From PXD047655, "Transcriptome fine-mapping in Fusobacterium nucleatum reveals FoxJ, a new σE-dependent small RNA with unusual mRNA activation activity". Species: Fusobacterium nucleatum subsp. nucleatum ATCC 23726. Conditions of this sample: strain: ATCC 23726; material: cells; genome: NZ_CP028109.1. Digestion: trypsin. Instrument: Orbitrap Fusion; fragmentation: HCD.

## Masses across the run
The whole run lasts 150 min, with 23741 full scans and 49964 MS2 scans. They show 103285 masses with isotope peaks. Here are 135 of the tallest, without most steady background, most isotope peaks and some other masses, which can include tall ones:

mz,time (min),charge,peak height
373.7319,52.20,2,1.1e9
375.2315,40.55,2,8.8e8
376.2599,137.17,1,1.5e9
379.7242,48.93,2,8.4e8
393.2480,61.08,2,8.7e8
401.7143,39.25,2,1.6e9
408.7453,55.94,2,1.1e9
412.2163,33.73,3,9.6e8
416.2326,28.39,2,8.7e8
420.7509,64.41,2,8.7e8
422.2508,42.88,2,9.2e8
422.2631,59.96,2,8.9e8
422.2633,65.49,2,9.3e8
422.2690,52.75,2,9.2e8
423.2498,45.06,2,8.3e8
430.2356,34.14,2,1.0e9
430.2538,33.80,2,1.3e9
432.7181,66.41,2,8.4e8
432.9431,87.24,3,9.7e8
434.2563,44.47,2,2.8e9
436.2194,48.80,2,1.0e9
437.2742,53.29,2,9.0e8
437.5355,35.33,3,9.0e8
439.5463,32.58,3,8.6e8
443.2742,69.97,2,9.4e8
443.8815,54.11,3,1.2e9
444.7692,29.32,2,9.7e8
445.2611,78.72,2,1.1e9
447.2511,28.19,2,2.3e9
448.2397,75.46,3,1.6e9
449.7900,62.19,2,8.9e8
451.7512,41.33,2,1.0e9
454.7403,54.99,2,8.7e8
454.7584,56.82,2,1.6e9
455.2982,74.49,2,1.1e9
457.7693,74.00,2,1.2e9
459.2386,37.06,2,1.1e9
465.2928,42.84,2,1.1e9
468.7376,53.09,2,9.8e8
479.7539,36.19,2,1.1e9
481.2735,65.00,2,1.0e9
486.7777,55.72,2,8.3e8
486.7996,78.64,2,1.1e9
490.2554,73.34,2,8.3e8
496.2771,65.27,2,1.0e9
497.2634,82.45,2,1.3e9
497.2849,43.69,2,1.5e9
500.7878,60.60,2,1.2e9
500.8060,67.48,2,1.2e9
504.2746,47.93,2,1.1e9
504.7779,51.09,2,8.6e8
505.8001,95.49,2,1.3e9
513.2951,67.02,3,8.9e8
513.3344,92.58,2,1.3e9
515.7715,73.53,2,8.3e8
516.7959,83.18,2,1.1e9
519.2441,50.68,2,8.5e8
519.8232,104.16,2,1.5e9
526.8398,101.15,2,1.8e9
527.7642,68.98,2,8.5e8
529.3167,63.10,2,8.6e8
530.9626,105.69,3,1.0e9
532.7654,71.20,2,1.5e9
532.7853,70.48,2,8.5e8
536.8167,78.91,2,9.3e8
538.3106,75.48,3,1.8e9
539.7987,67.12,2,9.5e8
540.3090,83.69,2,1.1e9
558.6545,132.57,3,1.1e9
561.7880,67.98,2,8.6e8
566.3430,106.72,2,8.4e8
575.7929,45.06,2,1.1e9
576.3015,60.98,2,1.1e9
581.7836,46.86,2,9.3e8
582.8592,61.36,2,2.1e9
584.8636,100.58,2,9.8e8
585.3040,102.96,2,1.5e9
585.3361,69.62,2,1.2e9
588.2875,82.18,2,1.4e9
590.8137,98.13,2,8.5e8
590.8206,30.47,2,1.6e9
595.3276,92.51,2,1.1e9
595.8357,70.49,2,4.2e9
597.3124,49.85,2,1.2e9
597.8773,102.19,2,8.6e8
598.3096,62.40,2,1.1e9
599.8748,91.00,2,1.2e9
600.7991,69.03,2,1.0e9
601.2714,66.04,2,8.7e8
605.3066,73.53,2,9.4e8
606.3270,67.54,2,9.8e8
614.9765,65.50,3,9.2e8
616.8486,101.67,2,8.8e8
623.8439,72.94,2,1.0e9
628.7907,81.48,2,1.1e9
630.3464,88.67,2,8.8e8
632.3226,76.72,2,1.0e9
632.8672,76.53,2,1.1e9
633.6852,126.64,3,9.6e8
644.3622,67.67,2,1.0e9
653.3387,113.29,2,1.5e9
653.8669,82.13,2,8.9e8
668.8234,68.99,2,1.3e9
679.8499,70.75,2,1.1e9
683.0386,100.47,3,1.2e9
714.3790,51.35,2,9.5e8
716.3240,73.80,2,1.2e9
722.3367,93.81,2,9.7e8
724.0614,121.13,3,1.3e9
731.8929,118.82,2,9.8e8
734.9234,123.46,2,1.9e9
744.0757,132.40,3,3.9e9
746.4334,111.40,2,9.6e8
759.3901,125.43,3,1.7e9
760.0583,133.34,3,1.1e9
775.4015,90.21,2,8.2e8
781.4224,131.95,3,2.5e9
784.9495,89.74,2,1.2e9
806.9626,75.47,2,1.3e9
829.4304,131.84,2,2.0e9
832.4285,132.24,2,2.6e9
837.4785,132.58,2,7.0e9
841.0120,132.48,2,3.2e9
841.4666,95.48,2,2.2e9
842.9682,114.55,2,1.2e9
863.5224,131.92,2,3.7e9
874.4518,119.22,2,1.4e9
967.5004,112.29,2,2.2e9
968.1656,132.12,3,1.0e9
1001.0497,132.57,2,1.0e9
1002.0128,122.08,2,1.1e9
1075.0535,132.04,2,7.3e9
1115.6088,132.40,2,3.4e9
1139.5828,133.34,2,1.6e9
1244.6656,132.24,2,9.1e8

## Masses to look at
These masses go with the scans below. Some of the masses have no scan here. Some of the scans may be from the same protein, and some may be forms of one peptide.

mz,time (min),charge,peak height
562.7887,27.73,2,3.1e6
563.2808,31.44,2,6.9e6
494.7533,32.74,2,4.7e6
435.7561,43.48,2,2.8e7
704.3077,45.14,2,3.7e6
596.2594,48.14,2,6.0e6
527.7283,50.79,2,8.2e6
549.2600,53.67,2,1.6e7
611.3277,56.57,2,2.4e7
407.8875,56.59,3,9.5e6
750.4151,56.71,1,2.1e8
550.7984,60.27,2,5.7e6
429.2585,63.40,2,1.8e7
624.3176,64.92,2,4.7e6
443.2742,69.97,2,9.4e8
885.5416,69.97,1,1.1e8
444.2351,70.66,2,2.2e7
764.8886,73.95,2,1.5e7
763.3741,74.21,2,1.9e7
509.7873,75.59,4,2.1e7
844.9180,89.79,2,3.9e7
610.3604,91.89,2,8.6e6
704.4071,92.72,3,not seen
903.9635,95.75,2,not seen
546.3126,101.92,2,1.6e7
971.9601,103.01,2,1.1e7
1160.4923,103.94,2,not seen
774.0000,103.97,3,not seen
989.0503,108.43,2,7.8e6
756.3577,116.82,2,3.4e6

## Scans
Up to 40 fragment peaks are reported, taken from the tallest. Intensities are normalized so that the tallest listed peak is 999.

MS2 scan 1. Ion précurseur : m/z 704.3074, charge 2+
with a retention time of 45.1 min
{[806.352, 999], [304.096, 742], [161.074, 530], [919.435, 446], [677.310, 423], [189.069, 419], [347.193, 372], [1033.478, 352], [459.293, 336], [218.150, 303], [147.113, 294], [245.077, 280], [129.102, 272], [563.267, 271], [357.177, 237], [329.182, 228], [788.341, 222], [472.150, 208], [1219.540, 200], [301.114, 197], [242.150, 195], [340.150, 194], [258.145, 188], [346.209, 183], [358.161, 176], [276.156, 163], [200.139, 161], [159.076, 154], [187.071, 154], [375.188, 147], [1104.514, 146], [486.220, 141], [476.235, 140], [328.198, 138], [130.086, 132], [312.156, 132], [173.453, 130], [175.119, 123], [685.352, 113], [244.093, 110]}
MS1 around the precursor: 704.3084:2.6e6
Peak labels: {"y1-H2O": 129.102, "y1-NH3": 130.086, "y1": 147.113, "int. DA-CO": 159.076, "a2": 161.074, "int. DA": 187.071, "b2": 189.069, "int. EN": 244.093, "y2-H2O": 258.145, "y2": 276.156, "int. DAN": 301.114, "b3": 304.096, "y3-H2O": 329.182, "y3": 347.193, "int. NIE": 357.177, "b5-NH3": 472.150, "y4": 476.235, "y5": 563.267, "y6": 677.310, "y7-H2O": 788.341, "y7": 806.352, "y8": 919.435, "y9": 1033.478, "y10": 1104.514, "y11": 1219.540}
Ranking:
* GMDANIENSEAEK (prob. 0.99)

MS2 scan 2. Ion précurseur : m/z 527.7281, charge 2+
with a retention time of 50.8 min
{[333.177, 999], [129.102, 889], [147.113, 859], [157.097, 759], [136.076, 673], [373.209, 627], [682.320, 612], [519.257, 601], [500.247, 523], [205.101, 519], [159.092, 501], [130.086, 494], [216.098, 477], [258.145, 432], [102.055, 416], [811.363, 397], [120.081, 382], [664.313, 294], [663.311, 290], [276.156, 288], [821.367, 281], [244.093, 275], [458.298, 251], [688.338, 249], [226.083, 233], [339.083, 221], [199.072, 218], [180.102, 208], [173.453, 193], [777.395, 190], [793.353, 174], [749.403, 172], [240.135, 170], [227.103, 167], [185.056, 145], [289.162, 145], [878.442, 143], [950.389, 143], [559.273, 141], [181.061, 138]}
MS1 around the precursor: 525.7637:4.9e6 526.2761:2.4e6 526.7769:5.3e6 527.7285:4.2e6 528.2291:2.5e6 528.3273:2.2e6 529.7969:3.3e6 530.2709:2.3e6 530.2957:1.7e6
Peak labels: {"E immonium": 102.055, "y1-H2O": 129.102, "y1-NH3": 130.086, "Y immonium": 136.076, "y1": 147.113, "W immonium": 159.092, "a2": 216.098, "b2-H2O": 226.083, "b2": 244.093, "y2-H2O": 258.145, "y2": 276.156, "y3": 333.177, "y4": 519.257, "y5-H2O": 664.313, "y5": 682.320, "y6-H2O": 793.353, "y6": 811.363}
Ranking:
* NEEYWGEK (prob. 0.99)

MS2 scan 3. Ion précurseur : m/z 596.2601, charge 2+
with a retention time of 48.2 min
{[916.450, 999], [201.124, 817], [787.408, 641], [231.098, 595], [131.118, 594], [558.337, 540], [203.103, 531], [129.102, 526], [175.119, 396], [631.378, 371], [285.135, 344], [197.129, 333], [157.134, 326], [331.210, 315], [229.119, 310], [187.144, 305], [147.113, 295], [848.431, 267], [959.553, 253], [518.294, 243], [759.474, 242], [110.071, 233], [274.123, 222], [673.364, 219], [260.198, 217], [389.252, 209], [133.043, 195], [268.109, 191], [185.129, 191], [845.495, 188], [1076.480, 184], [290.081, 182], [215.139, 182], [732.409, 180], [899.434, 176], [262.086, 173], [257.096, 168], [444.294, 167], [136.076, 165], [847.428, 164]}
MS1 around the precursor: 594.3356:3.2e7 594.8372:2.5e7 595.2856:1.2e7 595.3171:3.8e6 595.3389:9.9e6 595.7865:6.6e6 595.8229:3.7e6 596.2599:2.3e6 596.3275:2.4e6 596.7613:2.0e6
Peak labels: {"H immonium": 110.071, "y1-H2O": 129.102, "y1": 147.113, "y2": 260.198, "b2": 285.135}
Ranking:
* FHN[+0.9840]GNDMDIK (prob. 0.30)
* FHNGN[+0.9840]DMDIK (prob. 0.05)
* something else (prob. 0.65)
The doubt is over which residue is modified.

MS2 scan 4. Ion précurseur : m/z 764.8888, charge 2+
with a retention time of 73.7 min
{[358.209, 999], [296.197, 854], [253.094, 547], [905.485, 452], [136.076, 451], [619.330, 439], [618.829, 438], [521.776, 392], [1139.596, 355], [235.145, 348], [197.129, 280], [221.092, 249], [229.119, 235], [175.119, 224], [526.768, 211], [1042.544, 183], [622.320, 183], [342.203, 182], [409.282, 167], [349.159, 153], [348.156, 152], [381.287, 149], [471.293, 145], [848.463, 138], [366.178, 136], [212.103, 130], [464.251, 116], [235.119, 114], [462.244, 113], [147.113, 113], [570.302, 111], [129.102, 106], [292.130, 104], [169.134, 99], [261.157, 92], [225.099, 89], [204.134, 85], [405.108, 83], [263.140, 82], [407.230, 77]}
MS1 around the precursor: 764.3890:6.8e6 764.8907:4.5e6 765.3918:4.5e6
Peak labels: {"Y immonium": 136.076, "y1": 175.119, "b2": 221.092, "b3": 292.130, "int. PHGG": 349.159, "int. PHGGL": 462.244, "y10++": 521.776, "y11++": 570.302, "y12++": 618.829, "y12++ 13C": 619.330, "y8": 848.463, "y9": 905.485, "y10": 1042.544, "y11": 1139.596}
Ranking:
* YGAPPHGGLAFGIDR at M+1 (prob. 0.90)

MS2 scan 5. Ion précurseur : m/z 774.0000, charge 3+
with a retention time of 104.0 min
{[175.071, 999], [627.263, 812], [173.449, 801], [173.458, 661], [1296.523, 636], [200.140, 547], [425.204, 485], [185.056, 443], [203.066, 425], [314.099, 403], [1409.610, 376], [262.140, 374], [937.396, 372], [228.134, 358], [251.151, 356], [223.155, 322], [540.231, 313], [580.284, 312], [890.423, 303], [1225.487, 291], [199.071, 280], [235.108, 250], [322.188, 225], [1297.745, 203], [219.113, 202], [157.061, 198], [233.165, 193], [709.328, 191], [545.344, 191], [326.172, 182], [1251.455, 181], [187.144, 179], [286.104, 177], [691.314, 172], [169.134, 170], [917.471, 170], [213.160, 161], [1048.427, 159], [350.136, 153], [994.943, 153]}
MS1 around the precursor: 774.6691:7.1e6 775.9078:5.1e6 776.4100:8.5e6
Peak labels: {"a2": 175.071, "b2-H2O": 185.056, "b2": 203.066, "int. LH-CO": 223.155, "int. FS": 235.108, "int. LH": 251.151, "y2": 262.140, "b3-H2O": 314.099, "int. ALH": 322.188, "int. FSD": 350.136, "y3": 425.204, "y4": 540.231, "y5": 627.263, "y7": 937.396, "y17++": 994.943, "y8-NH3": 1048.427, "y9": 1225.487, "y10": 1296.523, "y11": 1409.610}
Ranking:
* DSEGNSALHIAC[+57.0215]QYFSDYDK (prob. 0.99)

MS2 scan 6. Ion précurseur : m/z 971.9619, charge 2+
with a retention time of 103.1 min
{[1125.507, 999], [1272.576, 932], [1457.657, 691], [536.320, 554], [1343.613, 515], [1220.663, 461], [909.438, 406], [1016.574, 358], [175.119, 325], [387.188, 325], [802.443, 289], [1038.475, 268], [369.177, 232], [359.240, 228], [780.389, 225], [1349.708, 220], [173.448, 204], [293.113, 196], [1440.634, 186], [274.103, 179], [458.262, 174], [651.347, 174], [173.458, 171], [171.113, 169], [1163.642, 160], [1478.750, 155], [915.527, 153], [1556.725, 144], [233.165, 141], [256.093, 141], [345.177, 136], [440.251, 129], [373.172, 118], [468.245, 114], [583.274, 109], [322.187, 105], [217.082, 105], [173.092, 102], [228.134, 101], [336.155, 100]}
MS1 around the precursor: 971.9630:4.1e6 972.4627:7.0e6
Peak labels: {"b2": 171.113, "y1": 175.119, "int. TD": 217.082, "int. GTD-H2O": 256.093, "int. GTD": 274.103, "y2": 322.187, "b4-H2O": 369.177, "int. GTDV": 373.172, "b4": 387.188, "b5-H2O": 468.245, "y4": 536.320, "b6-NH3": 583.274, "y5": 651.347, "y6": 780.389, "y7": 909.438, "y8": 1038.475, "y9": 1125.507, "y10": 1272.576, "y11": 1343.613, "y12-NH3": 1440.634, "y12": 1457.657, "y13": 1556.725}
Ranking:
* LGTDVNAFSEEEDTLFR (prob. 0.90)

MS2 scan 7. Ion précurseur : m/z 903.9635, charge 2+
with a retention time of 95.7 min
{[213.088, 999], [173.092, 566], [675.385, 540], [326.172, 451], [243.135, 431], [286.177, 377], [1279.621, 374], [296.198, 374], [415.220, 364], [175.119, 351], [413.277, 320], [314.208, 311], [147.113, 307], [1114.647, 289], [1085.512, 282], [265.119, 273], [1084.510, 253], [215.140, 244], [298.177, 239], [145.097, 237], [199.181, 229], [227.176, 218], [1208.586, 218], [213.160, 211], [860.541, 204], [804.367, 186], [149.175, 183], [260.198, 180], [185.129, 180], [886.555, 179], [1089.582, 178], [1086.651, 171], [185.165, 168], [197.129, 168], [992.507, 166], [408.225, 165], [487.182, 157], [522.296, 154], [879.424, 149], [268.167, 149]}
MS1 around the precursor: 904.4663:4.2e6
Peak labels: {"a2": 145.097, "y1": 147.113, "b2": 173.092, "b3-H2O": 268.167, "b3": 286.177, "b4": 415.220, "int. NNEE": 487.182, "y4": 522.296, "y7": 879.424, "y8": 992.507, "y10": 1208.586, "y11": 1279.621}
Ranking:
* TALEIATDLNNEEFVK (prob. 0.99)

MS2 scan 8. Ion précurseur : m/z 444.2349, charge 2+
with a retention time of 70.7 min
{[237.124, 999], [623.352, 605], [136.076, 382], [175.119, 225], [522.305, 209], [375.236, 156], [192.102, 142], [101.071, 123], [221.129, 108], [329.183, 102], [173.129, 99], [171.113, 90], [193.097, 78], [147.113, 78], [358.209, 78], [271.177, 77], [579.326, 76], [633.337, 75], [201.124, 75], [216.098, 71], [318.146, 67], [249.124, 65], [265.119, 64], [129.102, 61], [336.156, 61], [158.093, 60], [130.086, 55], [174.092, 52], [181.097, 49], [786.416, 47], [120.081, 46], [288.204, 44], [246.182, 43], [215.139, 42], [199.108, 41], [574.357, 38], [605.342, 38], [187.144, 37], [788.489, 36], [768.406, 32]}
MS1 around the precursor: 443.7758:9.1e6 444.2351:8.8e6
Peak labels: {"F immonium": 120.081, "Y immonium": 136.076, "y1-NH3": 158.093, "int. SI-CO": 173.129, "y1": 175.119, "int. SI": 201.124, "int. TF-CO": 221.129, "a2": 237.124, "int. TF": 249.124, "b2": 265.119, "y2-NH3": 271.177, "y2": 288.204, "int. TFS-H2O": 318.146, "int. TFS": 336.156, "y3-NH3": 358.209, "y3": 375.236, "y4": 522.305, "y5-H2O": 605.342, "y5": 623.352, "y6-H2O": 768.406, "y6": 786.416}
Ranking:
* TYTFSIR (prob. 0.99)

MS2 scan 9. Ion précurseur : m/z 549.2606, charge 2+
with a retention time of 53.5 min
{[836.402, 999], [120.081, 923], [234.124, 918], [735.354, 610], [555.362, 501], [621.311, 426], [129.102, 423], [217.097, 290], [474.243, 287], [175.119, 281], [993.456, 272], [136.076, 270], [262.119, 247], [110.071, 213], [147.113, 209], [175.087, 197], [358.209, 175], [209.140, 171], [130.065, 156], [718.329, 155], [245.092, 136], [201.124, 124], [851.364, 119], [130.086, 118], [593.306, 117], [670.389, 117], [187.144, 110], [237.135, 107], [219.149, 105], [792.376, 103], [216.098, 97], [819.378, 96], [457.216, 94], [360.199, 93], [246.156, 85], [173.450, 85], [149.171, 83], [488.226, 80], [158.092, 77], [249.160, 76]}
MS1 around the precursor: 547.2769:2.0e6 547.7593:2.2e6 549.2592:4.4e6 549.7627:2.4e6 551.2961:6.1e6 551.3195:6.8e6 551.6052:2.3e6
Peak labels: {"F immonium": 120.081, "y1-NH3": 158.092, "y1": 175.119, "int. TN": 216.098, "a2": 234.124, "b2-NH3": 245.092, "y2": 246.156, "b2": 262.119, "y3": 360.199, "y4-NH3": 457.216, "y4": 474.243, "y5": 621.311, "y6-NH3": 718.329, "y6": 735.354, "y7-NH3": 819.378, "y7": 836.402}
Ranking:
* NFTNFNNAR (prob. 0.99)

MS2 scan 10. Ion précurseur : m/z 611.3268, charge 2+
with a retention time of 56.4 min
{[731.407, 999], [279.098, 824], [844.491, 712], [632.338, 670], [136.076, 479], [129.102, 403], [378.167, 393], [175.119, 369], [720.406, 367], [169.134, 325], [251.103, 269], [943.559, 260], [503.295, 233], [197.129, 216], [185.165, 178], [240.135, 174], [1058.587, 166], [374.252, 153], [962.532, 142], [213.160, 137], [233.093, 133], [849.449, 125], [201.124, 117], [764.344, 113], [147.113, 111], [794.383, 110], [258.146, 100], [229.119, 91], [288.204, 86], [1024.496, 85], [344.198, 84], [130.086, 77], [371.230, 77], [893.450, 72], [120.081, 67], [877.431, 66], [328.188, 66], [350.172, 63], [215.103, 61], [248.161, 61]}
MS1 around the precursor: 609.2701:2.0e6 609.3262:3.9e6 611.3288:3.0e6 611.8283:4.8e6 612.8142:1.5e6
Peak labels: {"Y immonium": 136.076, "y1": 175.119, "int. VL-CO": 185.165, "int. VE-CO": 201.124, "int. VL": 213.160, "int. DV": 215.103, "int. VE": 229.119, "a2": 251.103, "b2": 279.098, "int. DVL": 328.188, "a3": 350.172, "y3": 374.252, "b3": 378.167, "y4": 503.295, "y5": 632.338, "y6": 731.407, "y7": 844.491, "y8": 943.559, "y9": 1058.587}
Ranking:
* YDVLVEEAKR (prob. 0.99)

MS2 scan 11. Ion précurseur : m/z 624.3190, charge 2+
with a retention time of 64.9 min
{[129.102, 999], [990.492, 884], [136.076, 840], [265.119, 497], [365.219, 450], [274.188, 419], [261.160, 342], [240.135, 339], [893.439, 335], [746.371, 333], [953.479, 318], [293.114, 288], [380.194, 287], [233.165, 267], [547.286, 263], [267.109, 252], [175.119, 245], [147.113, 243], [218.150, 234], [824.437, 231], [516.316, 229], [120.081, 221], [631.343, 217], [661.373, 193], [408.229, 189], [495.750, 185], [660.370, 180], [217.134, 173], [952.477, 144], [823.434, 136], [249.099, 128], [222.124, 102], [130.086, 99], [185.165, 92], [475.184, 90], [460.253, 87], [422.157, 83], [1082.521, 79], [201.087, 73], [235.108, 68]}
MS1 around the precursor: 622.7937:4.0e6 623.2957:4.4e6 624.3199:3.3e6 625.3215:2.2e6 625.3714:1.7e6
Peak labels: {"F immonium": 120.081, "y1": 175.119, "b2-H2O": 240.135, "y2": 274.188, "int. PFDD": 475.184, "y8++": 495.750, "y4": 516.316, "y5": 631.343, "y6": 746.371, "y7": 893.439, "y8": 990.492}
Ranking:
* EKPFDDIEVR (prob. 0.99)
Probable co-eluting peptide: YEEYLSGEVR, 2+, precursor 622.79. Ions: b2 293.114, b3 422.157, y4 460.253, y5 547.286, y6 660.370, y7 823.434, y8 952.477

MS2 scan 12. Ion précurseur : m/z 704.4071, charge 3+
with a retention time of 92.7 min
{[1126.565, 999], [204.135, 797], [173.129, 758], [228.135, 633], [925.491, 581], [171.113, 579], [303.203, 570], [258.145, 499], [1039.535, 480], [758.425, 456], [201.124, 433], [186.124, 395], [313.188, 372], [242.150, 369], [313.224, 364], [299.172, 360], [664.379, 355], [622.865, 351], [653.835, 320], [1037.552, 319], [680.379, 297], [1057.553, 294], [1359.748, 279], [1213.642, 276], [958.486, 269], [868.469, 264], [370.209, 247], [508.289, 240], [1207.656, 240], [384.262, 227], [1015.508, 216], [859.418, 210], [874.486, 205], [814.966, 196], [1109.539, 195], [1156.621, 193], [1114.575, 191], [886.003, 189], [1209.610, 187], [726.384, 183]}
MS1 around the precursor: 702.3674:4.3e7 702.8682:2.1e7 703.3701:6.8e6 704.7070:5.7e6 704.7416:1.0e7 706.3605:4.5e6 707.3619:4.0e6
Peak labels: {"y2-H2O": 186.124, "y2": 204.135, "b3": 299.172, "y13++": 758.425, "y14++": 814.966, "y8": 874.486}
Ranking:
* AINLAIDKNK[+57.0215]VIQLAMNGK (prob. 0.20)
* AINLAIDK[+57.0215]NKVIQLAMNGK (prob. 0.15)
* something else (prob. 0.65)
The doubt is over which residue is modified.

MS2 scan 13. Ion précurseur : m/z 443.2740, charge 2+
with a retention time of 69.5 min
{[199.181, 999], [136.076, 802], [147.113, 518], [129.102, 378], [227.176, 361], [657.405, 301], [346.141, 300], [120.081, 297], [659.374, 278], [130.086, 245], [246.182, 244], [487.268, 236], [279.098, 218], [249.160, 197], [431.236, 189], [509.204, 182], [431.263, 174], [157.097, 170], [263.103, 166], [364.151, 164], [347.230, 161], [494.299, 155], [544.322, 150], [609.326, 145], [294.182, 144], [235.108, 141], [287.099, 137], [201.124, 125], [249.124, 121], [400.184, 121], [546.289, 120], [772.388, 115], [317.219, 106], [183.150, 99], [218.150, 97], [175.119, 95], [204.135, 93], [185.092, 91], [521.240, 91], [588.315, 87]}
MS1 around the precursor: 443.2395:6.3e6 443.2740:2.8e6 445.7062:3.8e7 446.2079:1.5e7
Peak labels: {"y1-H2O": 129.102, "y1-NH3": 130.086, "y1": 147.113, "a2": 199.181, "b2": 227.176, "int. DNG": 287.099, "y3": 317.219, "int. LDNG": 400.184, "y4": 431.263, "y5": 546.289, "b6-NH3": 609.326, "y6": 659.374}
Ranking:
* LLLDNGLK (prob. 0.90)
* LLLDNGIK (prob. 0.05)
These differ only by I and L, which have the same mass.

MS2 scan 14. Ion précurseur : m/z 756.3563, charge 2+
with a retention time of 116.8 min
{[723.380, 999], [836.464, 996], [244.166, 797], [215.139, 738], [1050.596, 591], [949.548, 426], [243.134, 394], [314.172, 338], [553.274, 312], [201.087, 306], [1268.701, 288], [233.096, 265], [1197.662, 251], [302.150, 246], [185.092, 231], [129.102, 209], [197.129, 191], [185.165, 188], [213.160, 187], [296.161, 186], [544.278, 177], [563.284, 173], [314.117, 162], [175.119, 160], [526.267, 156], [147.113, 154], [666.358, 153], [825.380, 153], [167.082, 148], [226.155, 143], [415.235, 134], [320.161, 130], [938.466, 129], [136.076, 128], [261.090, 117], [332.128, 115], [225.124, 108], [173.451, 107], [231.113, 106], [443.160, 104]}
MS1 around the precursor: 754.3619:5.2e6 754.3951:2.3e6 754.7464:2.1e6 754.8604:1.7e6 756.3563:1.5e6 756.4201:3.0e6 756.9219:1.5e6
Peak labels: {"y1-H2O": 129.102, "y1": 147.113, "y2-H2O": 226.155, "a2": 233.096, "y2": 244.166, "b2": 261.090, "int. AEL-H2O": 296.161, "b3-H2O": 314.117, "int. AEL": 314.172, "b3": 332.128, "b4-H2O": 443.160, "y5": 563.284, "y7": 825.380, "y8": 938.466}
Ranking:
* EMAELLFDFGDPK (prob. 0.99)

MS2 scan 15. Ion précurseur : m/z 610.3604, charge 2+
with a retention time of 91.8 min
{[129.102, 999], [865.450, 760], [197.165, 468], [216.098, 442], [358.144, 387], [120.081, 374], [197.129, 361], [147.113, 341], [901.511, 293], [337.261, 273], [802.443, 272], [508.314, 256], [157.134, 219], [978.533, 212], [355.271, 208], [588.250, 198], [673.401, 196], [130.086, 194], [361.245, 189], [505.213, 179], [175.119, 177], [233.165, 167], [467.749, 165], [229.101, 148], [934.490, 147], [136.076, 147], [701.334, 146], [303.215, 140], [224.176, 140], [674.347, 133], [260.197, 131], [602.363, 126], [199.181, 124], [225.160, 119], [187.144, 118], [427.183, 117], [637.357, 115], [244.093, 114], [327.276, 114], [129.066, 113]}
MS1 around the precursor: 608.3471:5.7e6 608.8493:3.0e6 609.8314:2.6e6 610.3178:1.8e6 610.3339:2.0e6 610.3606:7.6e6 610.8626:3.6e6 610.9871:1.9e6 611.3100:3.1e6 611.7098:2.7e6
Peak labels: {"F immonium": 120.081, "y1-H2O": 129.102, "y1-NH3": 130.086, "y1": 147.113, "b2-H2O": 224.176, "b2-NH3": 225.160, "y2": 260.197, "a3": 327.276, "b3-H2O": 337.261, "b3": 355.271, "int. PME": 358.144, "y3": 361.245, "int. PMEF": 505.213, "y4": 508.314, "y5": 637.357, "y7": 865.450, "y8": 978.533}
Ranking:
* KLLPMEFTLK (prob. 0.99)

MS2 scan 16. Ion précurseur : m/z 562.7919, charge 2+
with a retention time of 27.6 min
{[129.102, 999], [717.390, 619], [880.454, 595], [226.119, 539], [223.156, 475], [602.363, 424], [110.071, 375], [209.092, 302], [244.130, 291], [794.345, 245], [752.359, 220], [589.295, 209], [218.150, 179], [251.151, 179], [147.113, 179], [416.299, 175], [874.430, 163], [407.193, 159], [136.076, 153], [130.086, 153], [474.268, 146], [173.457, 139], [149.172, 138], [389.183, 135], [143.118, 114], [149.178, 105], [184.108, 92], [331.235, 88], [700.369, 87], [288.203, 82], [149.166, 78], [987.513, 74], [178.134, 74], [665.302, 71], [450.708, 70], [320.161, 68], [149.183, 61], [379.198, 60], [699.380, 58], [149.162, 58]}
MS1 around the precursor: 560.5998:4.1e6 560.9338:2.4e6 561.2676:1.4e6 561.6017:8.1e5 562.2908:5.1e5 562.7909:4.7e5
Peak labels: {"H immonium": 110.071, "y1-H2O": 129.102, "y1-NH3": 130.086, "y1": 147.113, "y2": 218.150, "a2": 223.156, "b2": 251.151, "y3": 331.235, "b6": 665.302, "b7": 794.345, "y8": 874.430, "y9": 987.513}
Ranking:
* HINNGEEIAK (prob. 0.90)

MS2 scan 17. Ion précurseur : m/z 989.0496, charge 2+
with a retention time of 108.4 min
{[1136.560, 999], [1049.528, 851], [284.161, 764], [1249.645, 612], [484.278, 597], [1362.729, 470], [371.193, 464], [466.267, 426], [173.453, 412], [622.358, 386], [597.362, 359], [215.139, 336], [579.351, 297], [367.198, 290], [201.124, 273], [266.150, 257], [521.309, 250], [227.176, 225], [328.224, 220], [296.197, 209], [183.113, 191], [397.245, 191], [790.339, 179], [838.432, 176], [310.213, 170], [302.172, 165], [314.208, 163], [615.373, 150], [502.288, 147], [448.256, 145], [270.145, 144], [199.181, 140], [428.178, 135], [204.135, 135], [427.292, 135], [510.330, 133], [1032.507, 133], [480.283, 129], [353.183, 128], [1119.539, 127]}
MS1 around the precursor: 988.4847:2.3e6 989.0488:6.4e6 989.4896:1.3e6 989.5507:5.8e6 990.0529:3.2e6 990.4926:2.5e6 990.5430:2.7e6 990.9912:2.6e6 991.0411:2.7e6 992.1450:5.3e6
Peak labels: {"b2-H2O": 183.113, "int. IL-CO": 199.181, "b2": 201.124, "int. TI": 215.139, "int. IL": 227.176, "b3-H2O": 284.161, "int. VTI-H2O": 296.197, "b3": 302.172, "int. TIL-H2O": 310.213, "int. VTI": 314.208, "int. TIL": 328.224, "int. VTIL": 427.292, "int. PNSE": 428.178, "b5-H2O": 484.278, "b5": 502.288, "y4": 521.309, "b6-H2O": 597.362, "b6": 615.373, "y5": 622.358, "y7": 838.432, "y9-NH3": 1032.507, "y9": 1049.528, "y10-NH3": 1119.539, "y10": 1136.560, "y11": 1249.645, "y12": 1362.729}
Ranking:
* ISTVTILISPNSETNFLK (prob. 0.99)

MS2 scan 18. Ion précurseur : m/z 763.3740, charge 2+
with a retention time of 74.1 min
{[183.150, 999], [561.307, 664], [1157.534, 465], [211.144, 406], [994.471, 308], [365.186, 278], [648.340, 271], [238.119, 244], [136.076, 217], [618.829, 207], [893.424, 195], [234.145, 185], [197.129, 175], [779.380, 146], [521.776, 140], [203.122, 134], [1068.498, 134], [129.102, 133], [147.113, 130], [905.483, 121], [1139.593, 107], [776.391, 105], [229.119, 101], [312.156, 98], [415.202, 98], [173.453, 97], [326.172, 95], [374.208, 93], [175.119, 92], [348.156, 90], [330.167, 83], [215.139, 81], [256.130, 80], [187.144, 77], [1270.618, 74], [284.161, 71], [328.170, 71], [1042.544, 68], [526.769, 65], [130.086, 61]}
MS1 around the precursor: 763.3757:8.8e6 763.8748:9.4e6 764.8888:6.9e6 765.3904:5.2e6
Peak labels: {"y1-H2O": 129.102, "y1-NH3": 130.086, "Y immonium": 136.076, "y1": 147.113, "int. PI-CO": 183.150, "int. PV": 197.129, "int. PI": 211.144, "y2": 234.145, "b3-H2O": 238.119, "b3": 256.130, "int. SPV": 284.161, "int. PVM": 328.170, "y3-NH3": 348.156, "y3": 365.186, "int. PIY": 374.208, "int. MSPV": 415.202, "y5": 561.307, "y6": 648.340, "y7": 779.380, "y8": 893.424, "y9": 994.471, "y10": 1157.534, "y11": 1270.618}
Ranking:
* GTPIYTNMSPVMSK (prob. 0.99)

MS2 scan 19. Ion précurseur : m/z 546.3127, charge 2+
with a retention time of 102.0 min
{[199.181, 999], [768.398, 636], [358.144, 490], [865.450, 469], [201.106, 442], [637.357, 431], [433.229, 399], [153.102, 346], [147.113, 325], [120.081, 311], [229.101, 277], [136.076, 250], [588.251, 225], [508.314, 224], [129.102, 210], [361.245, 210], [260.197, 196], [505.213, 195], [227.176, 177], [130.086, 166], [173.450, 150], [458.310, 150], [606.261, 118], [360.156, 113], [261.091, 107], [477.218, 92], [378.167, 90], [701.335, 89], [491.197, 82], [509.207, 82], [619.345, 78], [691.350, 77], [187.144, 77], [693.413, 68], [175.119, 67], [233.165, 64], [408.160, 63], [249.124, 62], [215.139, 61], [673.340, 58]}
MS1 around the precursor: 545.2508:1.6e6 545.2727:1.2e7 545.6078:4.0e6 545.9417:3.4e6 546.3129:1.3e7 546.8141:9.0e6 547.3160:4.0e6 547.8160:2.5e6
Compared with scan 15, the neutral mass is about 128.10 Da lighter. The peaks in common include scan 15's y1, y2, y3, y4, y5 and y7. Moved by the same mass: that scan's b3 to 227.176 (b2 here).
Peak labels: {"F immonium": 120.081, "y1-H2O": 129.102, "y1-NH3": 130.086, "y1": 147.113, "int. TL-CO": 187.144, "a2": 199.181, "int. PM-CO": 201.106, "int. TL": 215.139, "b2": 227.176, "int. PM": 229.101, "int. FT": 249.124, "y2": 260.197, "int. ME": 261.091, "int. PME": 358.144, "int. EFT-H2O": 360.156, "y3": 361.245, "int. EFT": 378.167, "int. MEF": 408.160, "y7++": 433.229, "int. PMEF": 505.213, "y4": 508.314, "int. MEFT": 509.207, "int. PMEFT": 606.261, "y5-H2O": 619.345, "y5": 637.357, "y6": 768.398, "y7": 865.450}
Ranking:
* LLPMEFTLK (prob. 0.99)

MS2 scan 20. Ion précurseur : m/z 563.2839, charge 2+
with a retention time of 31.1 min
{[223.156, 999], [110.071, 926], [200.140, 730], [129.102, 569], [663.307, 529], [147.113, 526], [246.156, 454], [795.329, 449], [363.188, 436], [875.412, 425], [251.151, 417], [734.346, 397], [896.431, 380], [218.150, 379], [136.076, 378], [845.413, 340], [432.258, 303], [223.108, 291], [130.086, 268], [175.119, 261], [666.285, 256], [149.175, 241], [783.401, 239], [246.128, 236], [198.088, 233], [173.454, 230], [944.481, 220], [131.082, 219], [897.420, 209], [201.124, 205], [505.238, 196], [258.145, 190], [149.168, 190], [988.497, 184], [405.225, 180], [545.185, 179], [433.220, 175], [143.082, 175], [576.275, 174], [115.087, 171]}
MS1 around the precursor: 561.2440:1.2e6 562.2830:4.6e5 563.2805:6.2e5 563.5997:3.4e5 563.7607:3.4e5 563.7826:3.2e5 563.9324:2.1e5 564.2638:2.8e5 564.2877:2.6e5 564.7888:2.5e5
Against scan 16, this peptide measures about 0.98 Da heavier. The peaks in common include that scan's b2, y1 and y2. Moved by the same mass: that scan's b6 to 666.285, b7 to 795.329, y8 to 875.412, y9 to 988.497.
Peak labels: {"H immonium": 110.071, "y1-H2O": 129.102, "y1-NH3": 130.086, "y1": 147.113, "y2-H2O": 200.140, "y2-NH3": 201.124, "y2": 218.150, "a2": 223.156, "b2": 251.151, "b6": 666.285, "b7": 795.329, "y8": 875.412, "y9": 988.497}
Ranking:
* HINN[+0.9840]GEEIAK (prob. 0.85)
* HIN[+0.9840]NGEEIAK (prob. 0.15)
The doubt is over which residue is modified.

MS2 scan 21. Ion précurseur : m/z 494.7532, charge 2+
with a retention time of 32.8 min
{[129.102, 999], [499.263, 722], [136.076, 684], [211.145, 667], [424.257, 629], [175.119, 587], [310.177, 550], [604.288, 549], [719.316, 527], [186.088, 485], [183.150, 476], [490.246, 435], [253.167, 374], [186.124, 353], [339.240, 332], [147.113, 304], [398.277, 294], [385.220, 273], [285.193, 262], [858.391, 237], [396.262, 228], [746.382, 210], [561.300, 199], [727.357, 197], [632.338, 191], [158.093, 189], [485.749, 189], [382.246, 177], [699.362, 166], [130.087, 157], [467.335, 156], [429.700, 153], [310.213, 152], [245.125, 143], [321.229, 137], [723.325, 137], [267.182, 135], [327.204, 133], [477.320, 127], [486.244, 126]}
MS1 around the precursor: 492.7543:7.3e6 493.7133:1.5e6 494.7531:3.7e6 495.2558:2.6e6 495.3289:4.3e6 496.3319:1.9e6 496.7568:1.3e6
Peak labels: {"y1-NH3": 158.093, "y1": 175.119, "y2-NH3": 245.125, "b2-NH3": 253.167, "b3": 385.220, "y7-NH3++": 429.700, "precursor-H2O++": 485.749, "precursor-NH3++": 486.244, "y4": 490.246, "b4": 499.263, "y5": 604.288, "a6": 699.362, "y6": 719.316, "b6": 727.357, "y7-NH3": 858.391}
Ranking:
* LRDNPMSR (prob. 0.99)

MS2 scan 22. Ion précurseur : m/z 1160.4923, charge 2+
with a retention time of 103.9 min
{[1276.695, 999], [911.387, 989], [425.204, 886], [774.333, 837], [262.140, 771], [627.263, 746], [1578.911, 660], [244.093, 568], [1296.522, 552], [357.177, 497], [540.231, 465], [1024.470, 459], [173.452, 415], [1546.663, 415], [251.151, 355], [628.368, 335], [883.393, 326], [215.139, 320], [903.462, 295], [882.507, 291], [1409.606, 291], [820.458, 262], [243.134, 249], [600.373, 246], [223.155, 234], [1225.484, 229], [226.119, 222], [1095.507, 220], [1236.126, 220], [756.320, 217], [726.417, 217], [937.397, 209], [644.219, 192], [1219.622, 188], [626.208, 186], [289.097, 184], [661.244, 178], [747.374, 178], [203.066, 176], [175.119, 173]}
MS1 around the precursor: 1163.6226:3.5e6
Same neutral mass as scan 5, in a different charge state and at about the same time. The peaks in common include scan 5's y2, y3, y4, y5, y7, y9, y10 and y11.
Peak labels: {"b2": 203.066, "int. LH-CO": 223.155, "int. LH": 251.151, "y2": 262.140, "int. C[+57.0215]Q": 289.097, "y3": 425.204, "y4": 540.231, "y5": 627.263, "b7-NH3": 644.219, "b7": 661.244, "b8-H2O": 756.320, "b8": 774.333, "a9": 883.393, "b9": 911.387, "y7": 937.397, "b10": 1024.470, "b11": 1095.507, "y9": 1225.484, "y10": 1296.522, "y11": 1409.606, "b14": 1546.663}
Ranking:
* DSEGNSALHIAC[+57.0215]QYFSDYDK (prob. 0.99)

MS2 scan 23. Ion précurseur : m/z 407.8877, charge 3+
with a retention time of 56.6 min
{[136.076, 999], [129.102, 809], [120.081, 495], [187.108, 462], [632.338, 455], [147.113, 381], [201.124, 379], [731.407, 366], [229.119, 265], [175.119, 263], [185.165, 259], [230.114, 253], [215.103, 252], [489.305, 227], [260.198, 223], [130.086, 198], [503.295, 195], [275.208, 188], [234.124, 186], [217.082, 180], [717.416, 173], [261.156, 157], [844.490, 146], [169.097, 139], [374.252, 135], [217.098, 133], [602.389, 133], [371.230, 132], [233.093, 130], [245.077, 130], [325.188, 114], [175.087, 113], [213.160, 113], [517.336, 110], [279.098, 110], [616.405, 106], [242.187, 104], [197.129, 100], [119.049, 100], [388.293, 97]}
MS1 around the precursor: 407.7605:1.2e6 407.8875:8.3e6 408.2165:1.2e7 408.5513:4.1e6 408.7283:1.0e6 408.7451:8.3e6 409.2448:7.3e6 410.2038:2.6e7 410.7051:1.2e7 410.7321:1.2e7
Same neutral mass as scan 10, in a different charge state and at about the same time. Shared peaks include that scan's b2, y1, y3, y4, y5, y6 and y7.
Peak labels: {"Y immonium": 136.076, "y1": 175.119, "b2": 279.098, "y3": 374.252, "y4": 503.295, "y5": 632.338, "y6": 731.407, "y7": 844.490}
Ranking:
* YDVLVEEAKR (prob. 0.99)

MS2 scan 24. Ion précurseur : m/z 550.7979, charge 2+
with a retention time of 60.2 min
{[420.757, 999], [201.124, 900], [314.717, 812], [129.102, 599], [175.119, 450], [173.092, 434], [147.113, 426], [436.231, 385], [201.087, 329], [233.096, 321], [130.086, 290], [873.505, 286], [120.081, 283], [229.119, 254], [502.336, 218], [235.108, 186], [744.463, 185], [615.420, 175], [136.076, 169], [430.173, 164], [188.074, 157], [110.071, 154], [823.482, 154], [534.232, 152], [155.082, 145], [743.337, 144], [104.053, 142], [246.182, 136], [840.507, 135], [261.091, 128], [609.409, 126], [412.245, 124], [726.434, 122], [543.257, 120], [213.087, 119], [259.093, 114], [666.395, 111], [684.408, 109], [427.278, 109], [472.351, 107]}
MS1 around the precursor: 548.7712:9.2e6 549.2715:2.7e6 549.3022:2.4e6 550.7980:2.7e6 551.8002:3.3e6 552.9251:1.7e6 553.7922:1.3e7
Peak labels: {"M immonium": 104.053, "y1": 175.119, "a2": 233.096, "b2": 261.091, "y5++": 314.717, "y7-NH3++": 412.245, "y7++": 420.757, "y3-NH3": 427.278, "int. PDAILR": 666.395, "y6-NH3": 726.434, "y7-NH3": 823.482, "y7": 840.507}
Ranking:
* MEPDAILRR (prob. 0.90)

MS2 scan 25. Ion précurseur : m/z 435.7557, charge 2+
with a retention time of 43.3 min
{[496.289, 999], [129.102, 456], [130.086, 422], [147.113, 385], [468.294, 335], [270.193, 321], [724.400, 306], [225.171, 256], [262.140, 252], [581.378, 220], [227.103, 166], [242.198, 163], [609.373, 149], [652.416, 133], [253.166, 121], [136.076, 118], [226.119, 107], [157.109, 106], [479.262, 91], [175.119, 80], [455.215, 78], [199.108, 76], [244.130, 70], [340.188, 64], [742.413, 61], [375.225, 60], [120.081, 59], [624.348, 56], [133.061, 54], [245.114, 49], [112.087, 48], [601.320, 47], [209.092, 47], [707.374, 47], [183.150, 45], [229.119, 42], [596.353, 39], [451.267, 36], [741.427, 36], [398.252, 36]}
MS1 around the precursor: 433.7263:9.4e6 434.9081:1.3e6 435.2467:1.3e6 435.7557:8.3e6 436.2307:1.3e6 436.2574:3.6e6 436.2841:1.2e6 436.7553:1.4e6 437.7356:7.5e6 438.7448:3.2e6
Peak labels: {"R-NH3 immonium": 112.087, "y1-H2O": 129.102, "y1-NH3": 130.086, "y1": 147.113, "int. PE-CO": 199.108, "int. PE-H2O": 209.092, "int. PE": 227.103, "int. LD": 229.119, "a2": 242.198, "y2-H2O": 244.130, "y2-NH3": 245.114, "b2-NH3": 253.166, "y2": 262.140, "b2": 270.193, "int. IPE": 340.188, "y3": 375.225, "int. PELD": 455.215, "a4": 468.294, "b4-NH3": 479.262, "b4": 496.289, "a5": 581.378, "y5": 601.320, "b5": 609.373, "b6-NH3": 707.374, "b6": 724.400}
Ranking:
* RIPELDK (prob. 0.99)

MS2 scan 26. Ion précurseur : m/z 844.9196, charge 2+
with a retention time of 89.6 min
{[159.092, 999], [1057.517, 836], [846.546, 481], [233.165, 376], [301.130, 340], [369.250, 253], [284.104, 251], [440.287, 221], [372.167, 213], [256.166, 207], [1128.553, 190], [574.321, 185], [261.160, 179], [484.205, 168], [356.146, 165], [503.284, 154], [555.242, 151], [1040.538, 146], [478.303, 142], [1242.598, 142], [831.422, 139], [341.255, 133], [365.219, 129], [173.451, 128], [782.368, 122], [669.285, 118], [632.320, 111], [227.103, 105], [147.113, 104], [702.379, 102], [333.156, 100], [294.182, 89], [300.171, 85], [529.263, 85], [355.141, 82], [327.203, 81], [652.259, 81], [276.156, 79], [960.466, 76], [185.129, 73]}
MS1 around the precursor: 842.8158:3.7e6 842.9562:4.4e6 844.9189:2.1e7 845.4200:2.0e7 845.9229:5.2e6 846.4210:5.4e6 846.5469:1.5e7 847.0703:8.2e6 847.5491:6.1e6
Peak labels: {"y1": 147.113, "W immonium": 159.092, "int. PE": 227.103, "a2": 233.165, "b2": 261.160, "y2": 276.156, "int. LW": 300.171, "int. WN": 301.130, "int. PEE": 356.146, "int. WNA": 372.167, "int. PEEQ": 484.205, "y4": 503.284, "y9++": 529.263, "int. PEEQA": 555.242, "y5": 574.321, "b5": 632.320, "int. PEEQAN": 669.285, "y6": 702.379, "y7": 831.422, "y8": 960.466, "y9": 1057.517, "y10": 1128.553, "y11": 1242.598}
Ranking:
* FLWNAPEEQANLEK (prob. 0.99)

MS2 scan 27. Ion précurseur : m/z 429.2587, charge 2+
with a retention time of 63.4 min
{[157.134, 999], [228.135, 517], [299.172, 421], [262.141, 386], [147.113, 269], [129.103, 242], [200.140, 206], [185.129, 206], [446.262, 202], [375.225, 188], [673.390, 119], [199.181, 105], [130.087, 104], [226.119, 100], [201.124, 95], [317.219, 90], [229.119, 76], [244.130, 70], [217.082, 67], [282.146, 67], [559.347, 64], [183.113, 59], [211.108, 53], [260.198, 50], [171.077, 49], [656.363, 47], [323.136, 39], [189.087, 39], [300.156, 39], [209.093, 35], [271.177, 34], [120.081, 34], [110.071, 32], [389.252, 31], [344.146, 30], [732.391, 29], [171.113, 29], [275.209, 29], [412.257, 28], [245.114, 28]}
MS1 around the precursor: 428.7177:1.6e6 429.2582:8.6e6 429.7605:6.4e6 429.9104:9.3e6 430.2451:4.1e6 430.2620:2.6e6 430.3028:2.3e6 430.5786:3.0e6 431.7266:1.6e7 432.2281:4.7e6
Peak labels: {"y1-H2O": 129.103, "y1-NH3": 130.087, "y1": 147.113, "a2": 157.134, "b2": 185.129, "int. IN-CO": 200.140, "int. ID-CO": 201.124, "int. IN": 228.135, "int. ID": 229.119, "y2-H2O": 244.130, "y2-NH3": 245.114, "y2": 262.141, "a3": 271.177, "b3-NH3": 282.146, "b3": 299.172, "int. AID": 300.156, "y3": 375.225, "b4": 412.257, "y4": 446.262, "y5": 559.347, "y6-NH3": 656.363, "y6": 673.390}
Ranking:
* AINLAIDK (prob. 0.99)

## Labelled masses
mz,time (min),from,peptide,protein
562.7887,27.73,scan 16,HINNGEEIAK,Ankyrin repeat protein (D5RC48)
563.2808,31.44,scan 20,HINN[+0.9840]GEEIAK (site uncertain),Ankyrin repeat protein (D5RC48)
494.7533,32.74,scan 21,LRDNPMSR,Ankyrin repeat protein (D5RC48)
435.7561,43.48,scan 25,RIPELDK,dppA
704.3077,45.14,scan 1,GMDANIENSEAEK,Ankyrin repeat protein (D5RC48)
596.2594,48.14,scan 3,FHN[+0.9840]GNDMDIK (only a guess),"dppA, if the peptide is right"
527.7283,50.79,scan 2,NEEYWGEK,dppA
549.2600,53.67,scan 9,NFTNFNNAR,dppA
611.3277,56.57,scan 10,YDVLVEEAKR,dppA
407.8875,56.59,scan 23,YDVLVEEAKR,dppA
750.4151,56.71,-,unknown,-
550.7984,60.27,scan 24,MEPDAILRR,dppA
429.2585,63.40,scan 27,AINLAIDK,dppA
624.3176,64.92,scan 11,EKPFDDIEVR,dppA
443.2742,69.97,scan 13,LLLDNGLK,Ankyrin repeat protein (D5RC48)
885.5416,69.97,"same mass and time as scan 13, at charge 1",LLLDNGLK,Ankyrin repeat protein (D5RC48)
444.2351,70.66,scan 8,TYTFSIR,dppA
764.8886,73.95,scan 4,YGAPPHGGLAFGIDR at M+1,aspS
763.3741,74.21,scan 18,GTPIYTNMSPVMSK,dppA
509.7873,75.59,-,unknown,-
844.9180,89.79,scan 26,FLWNAPEEQANLEK,dppA
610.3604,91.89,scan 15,KLLPMEFTLK,dppA
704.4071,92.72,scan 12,AINLAIDKNK[+57.0215]VIQLAMNGK (only a guess),"dppA, if the peptide is right"
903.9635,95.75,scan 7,TALEIATDLNNEEFVK,Ankyrin repeat protein (D5RC48)
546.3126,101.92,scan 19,LLPMEFTLK,dppA
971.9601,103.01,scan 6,LGTDVNAFSEEEDTLFR,Ankyrin repeat protein (D5RC48)
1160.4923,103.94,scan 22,DSEGNSALHIAC[+57.0215]QYFSDYDK,Ankyrin repeat protein (D5RC48)
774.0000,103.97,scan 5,DSEGNSALHIAC[+57.0215]QYFSDYDK,Ankyrin repeat protein (D5RC48)
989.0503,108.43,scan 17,ISTVTILISPNSETNFLK,dppA
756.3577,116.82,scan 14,EMAELLFDFGDPK,Ankyrin repeat protein (D5RC48)

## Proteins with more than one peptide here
- Scans 1, 5, 6, 7, 13, 14, 16, 20, 21 and 22: 8 peptides of Ankyrin repeat protein (HMPREF0397_0783, D5RC48). These scans cover residues 13-20, 62-74, 85-94, 143-162, 247-263, 327-334, 441-453 and 463-478 of its 484 residues.
- Scans 2, 8, 9, 10, 11, 15, 17, 18, 19, 23, 24, 25, 26 and 27: 13 peptides of ABC transporter, substrate-binding protein, family 5 (dppA, D5RB36). These scans cover residues 90-96, 200-207, 210-227, 243-249, 269-278, 280-287, 299-326, 335-344, 401-409 and 417-435 of its 495 residues. Scans 3 and 12 may belong here too.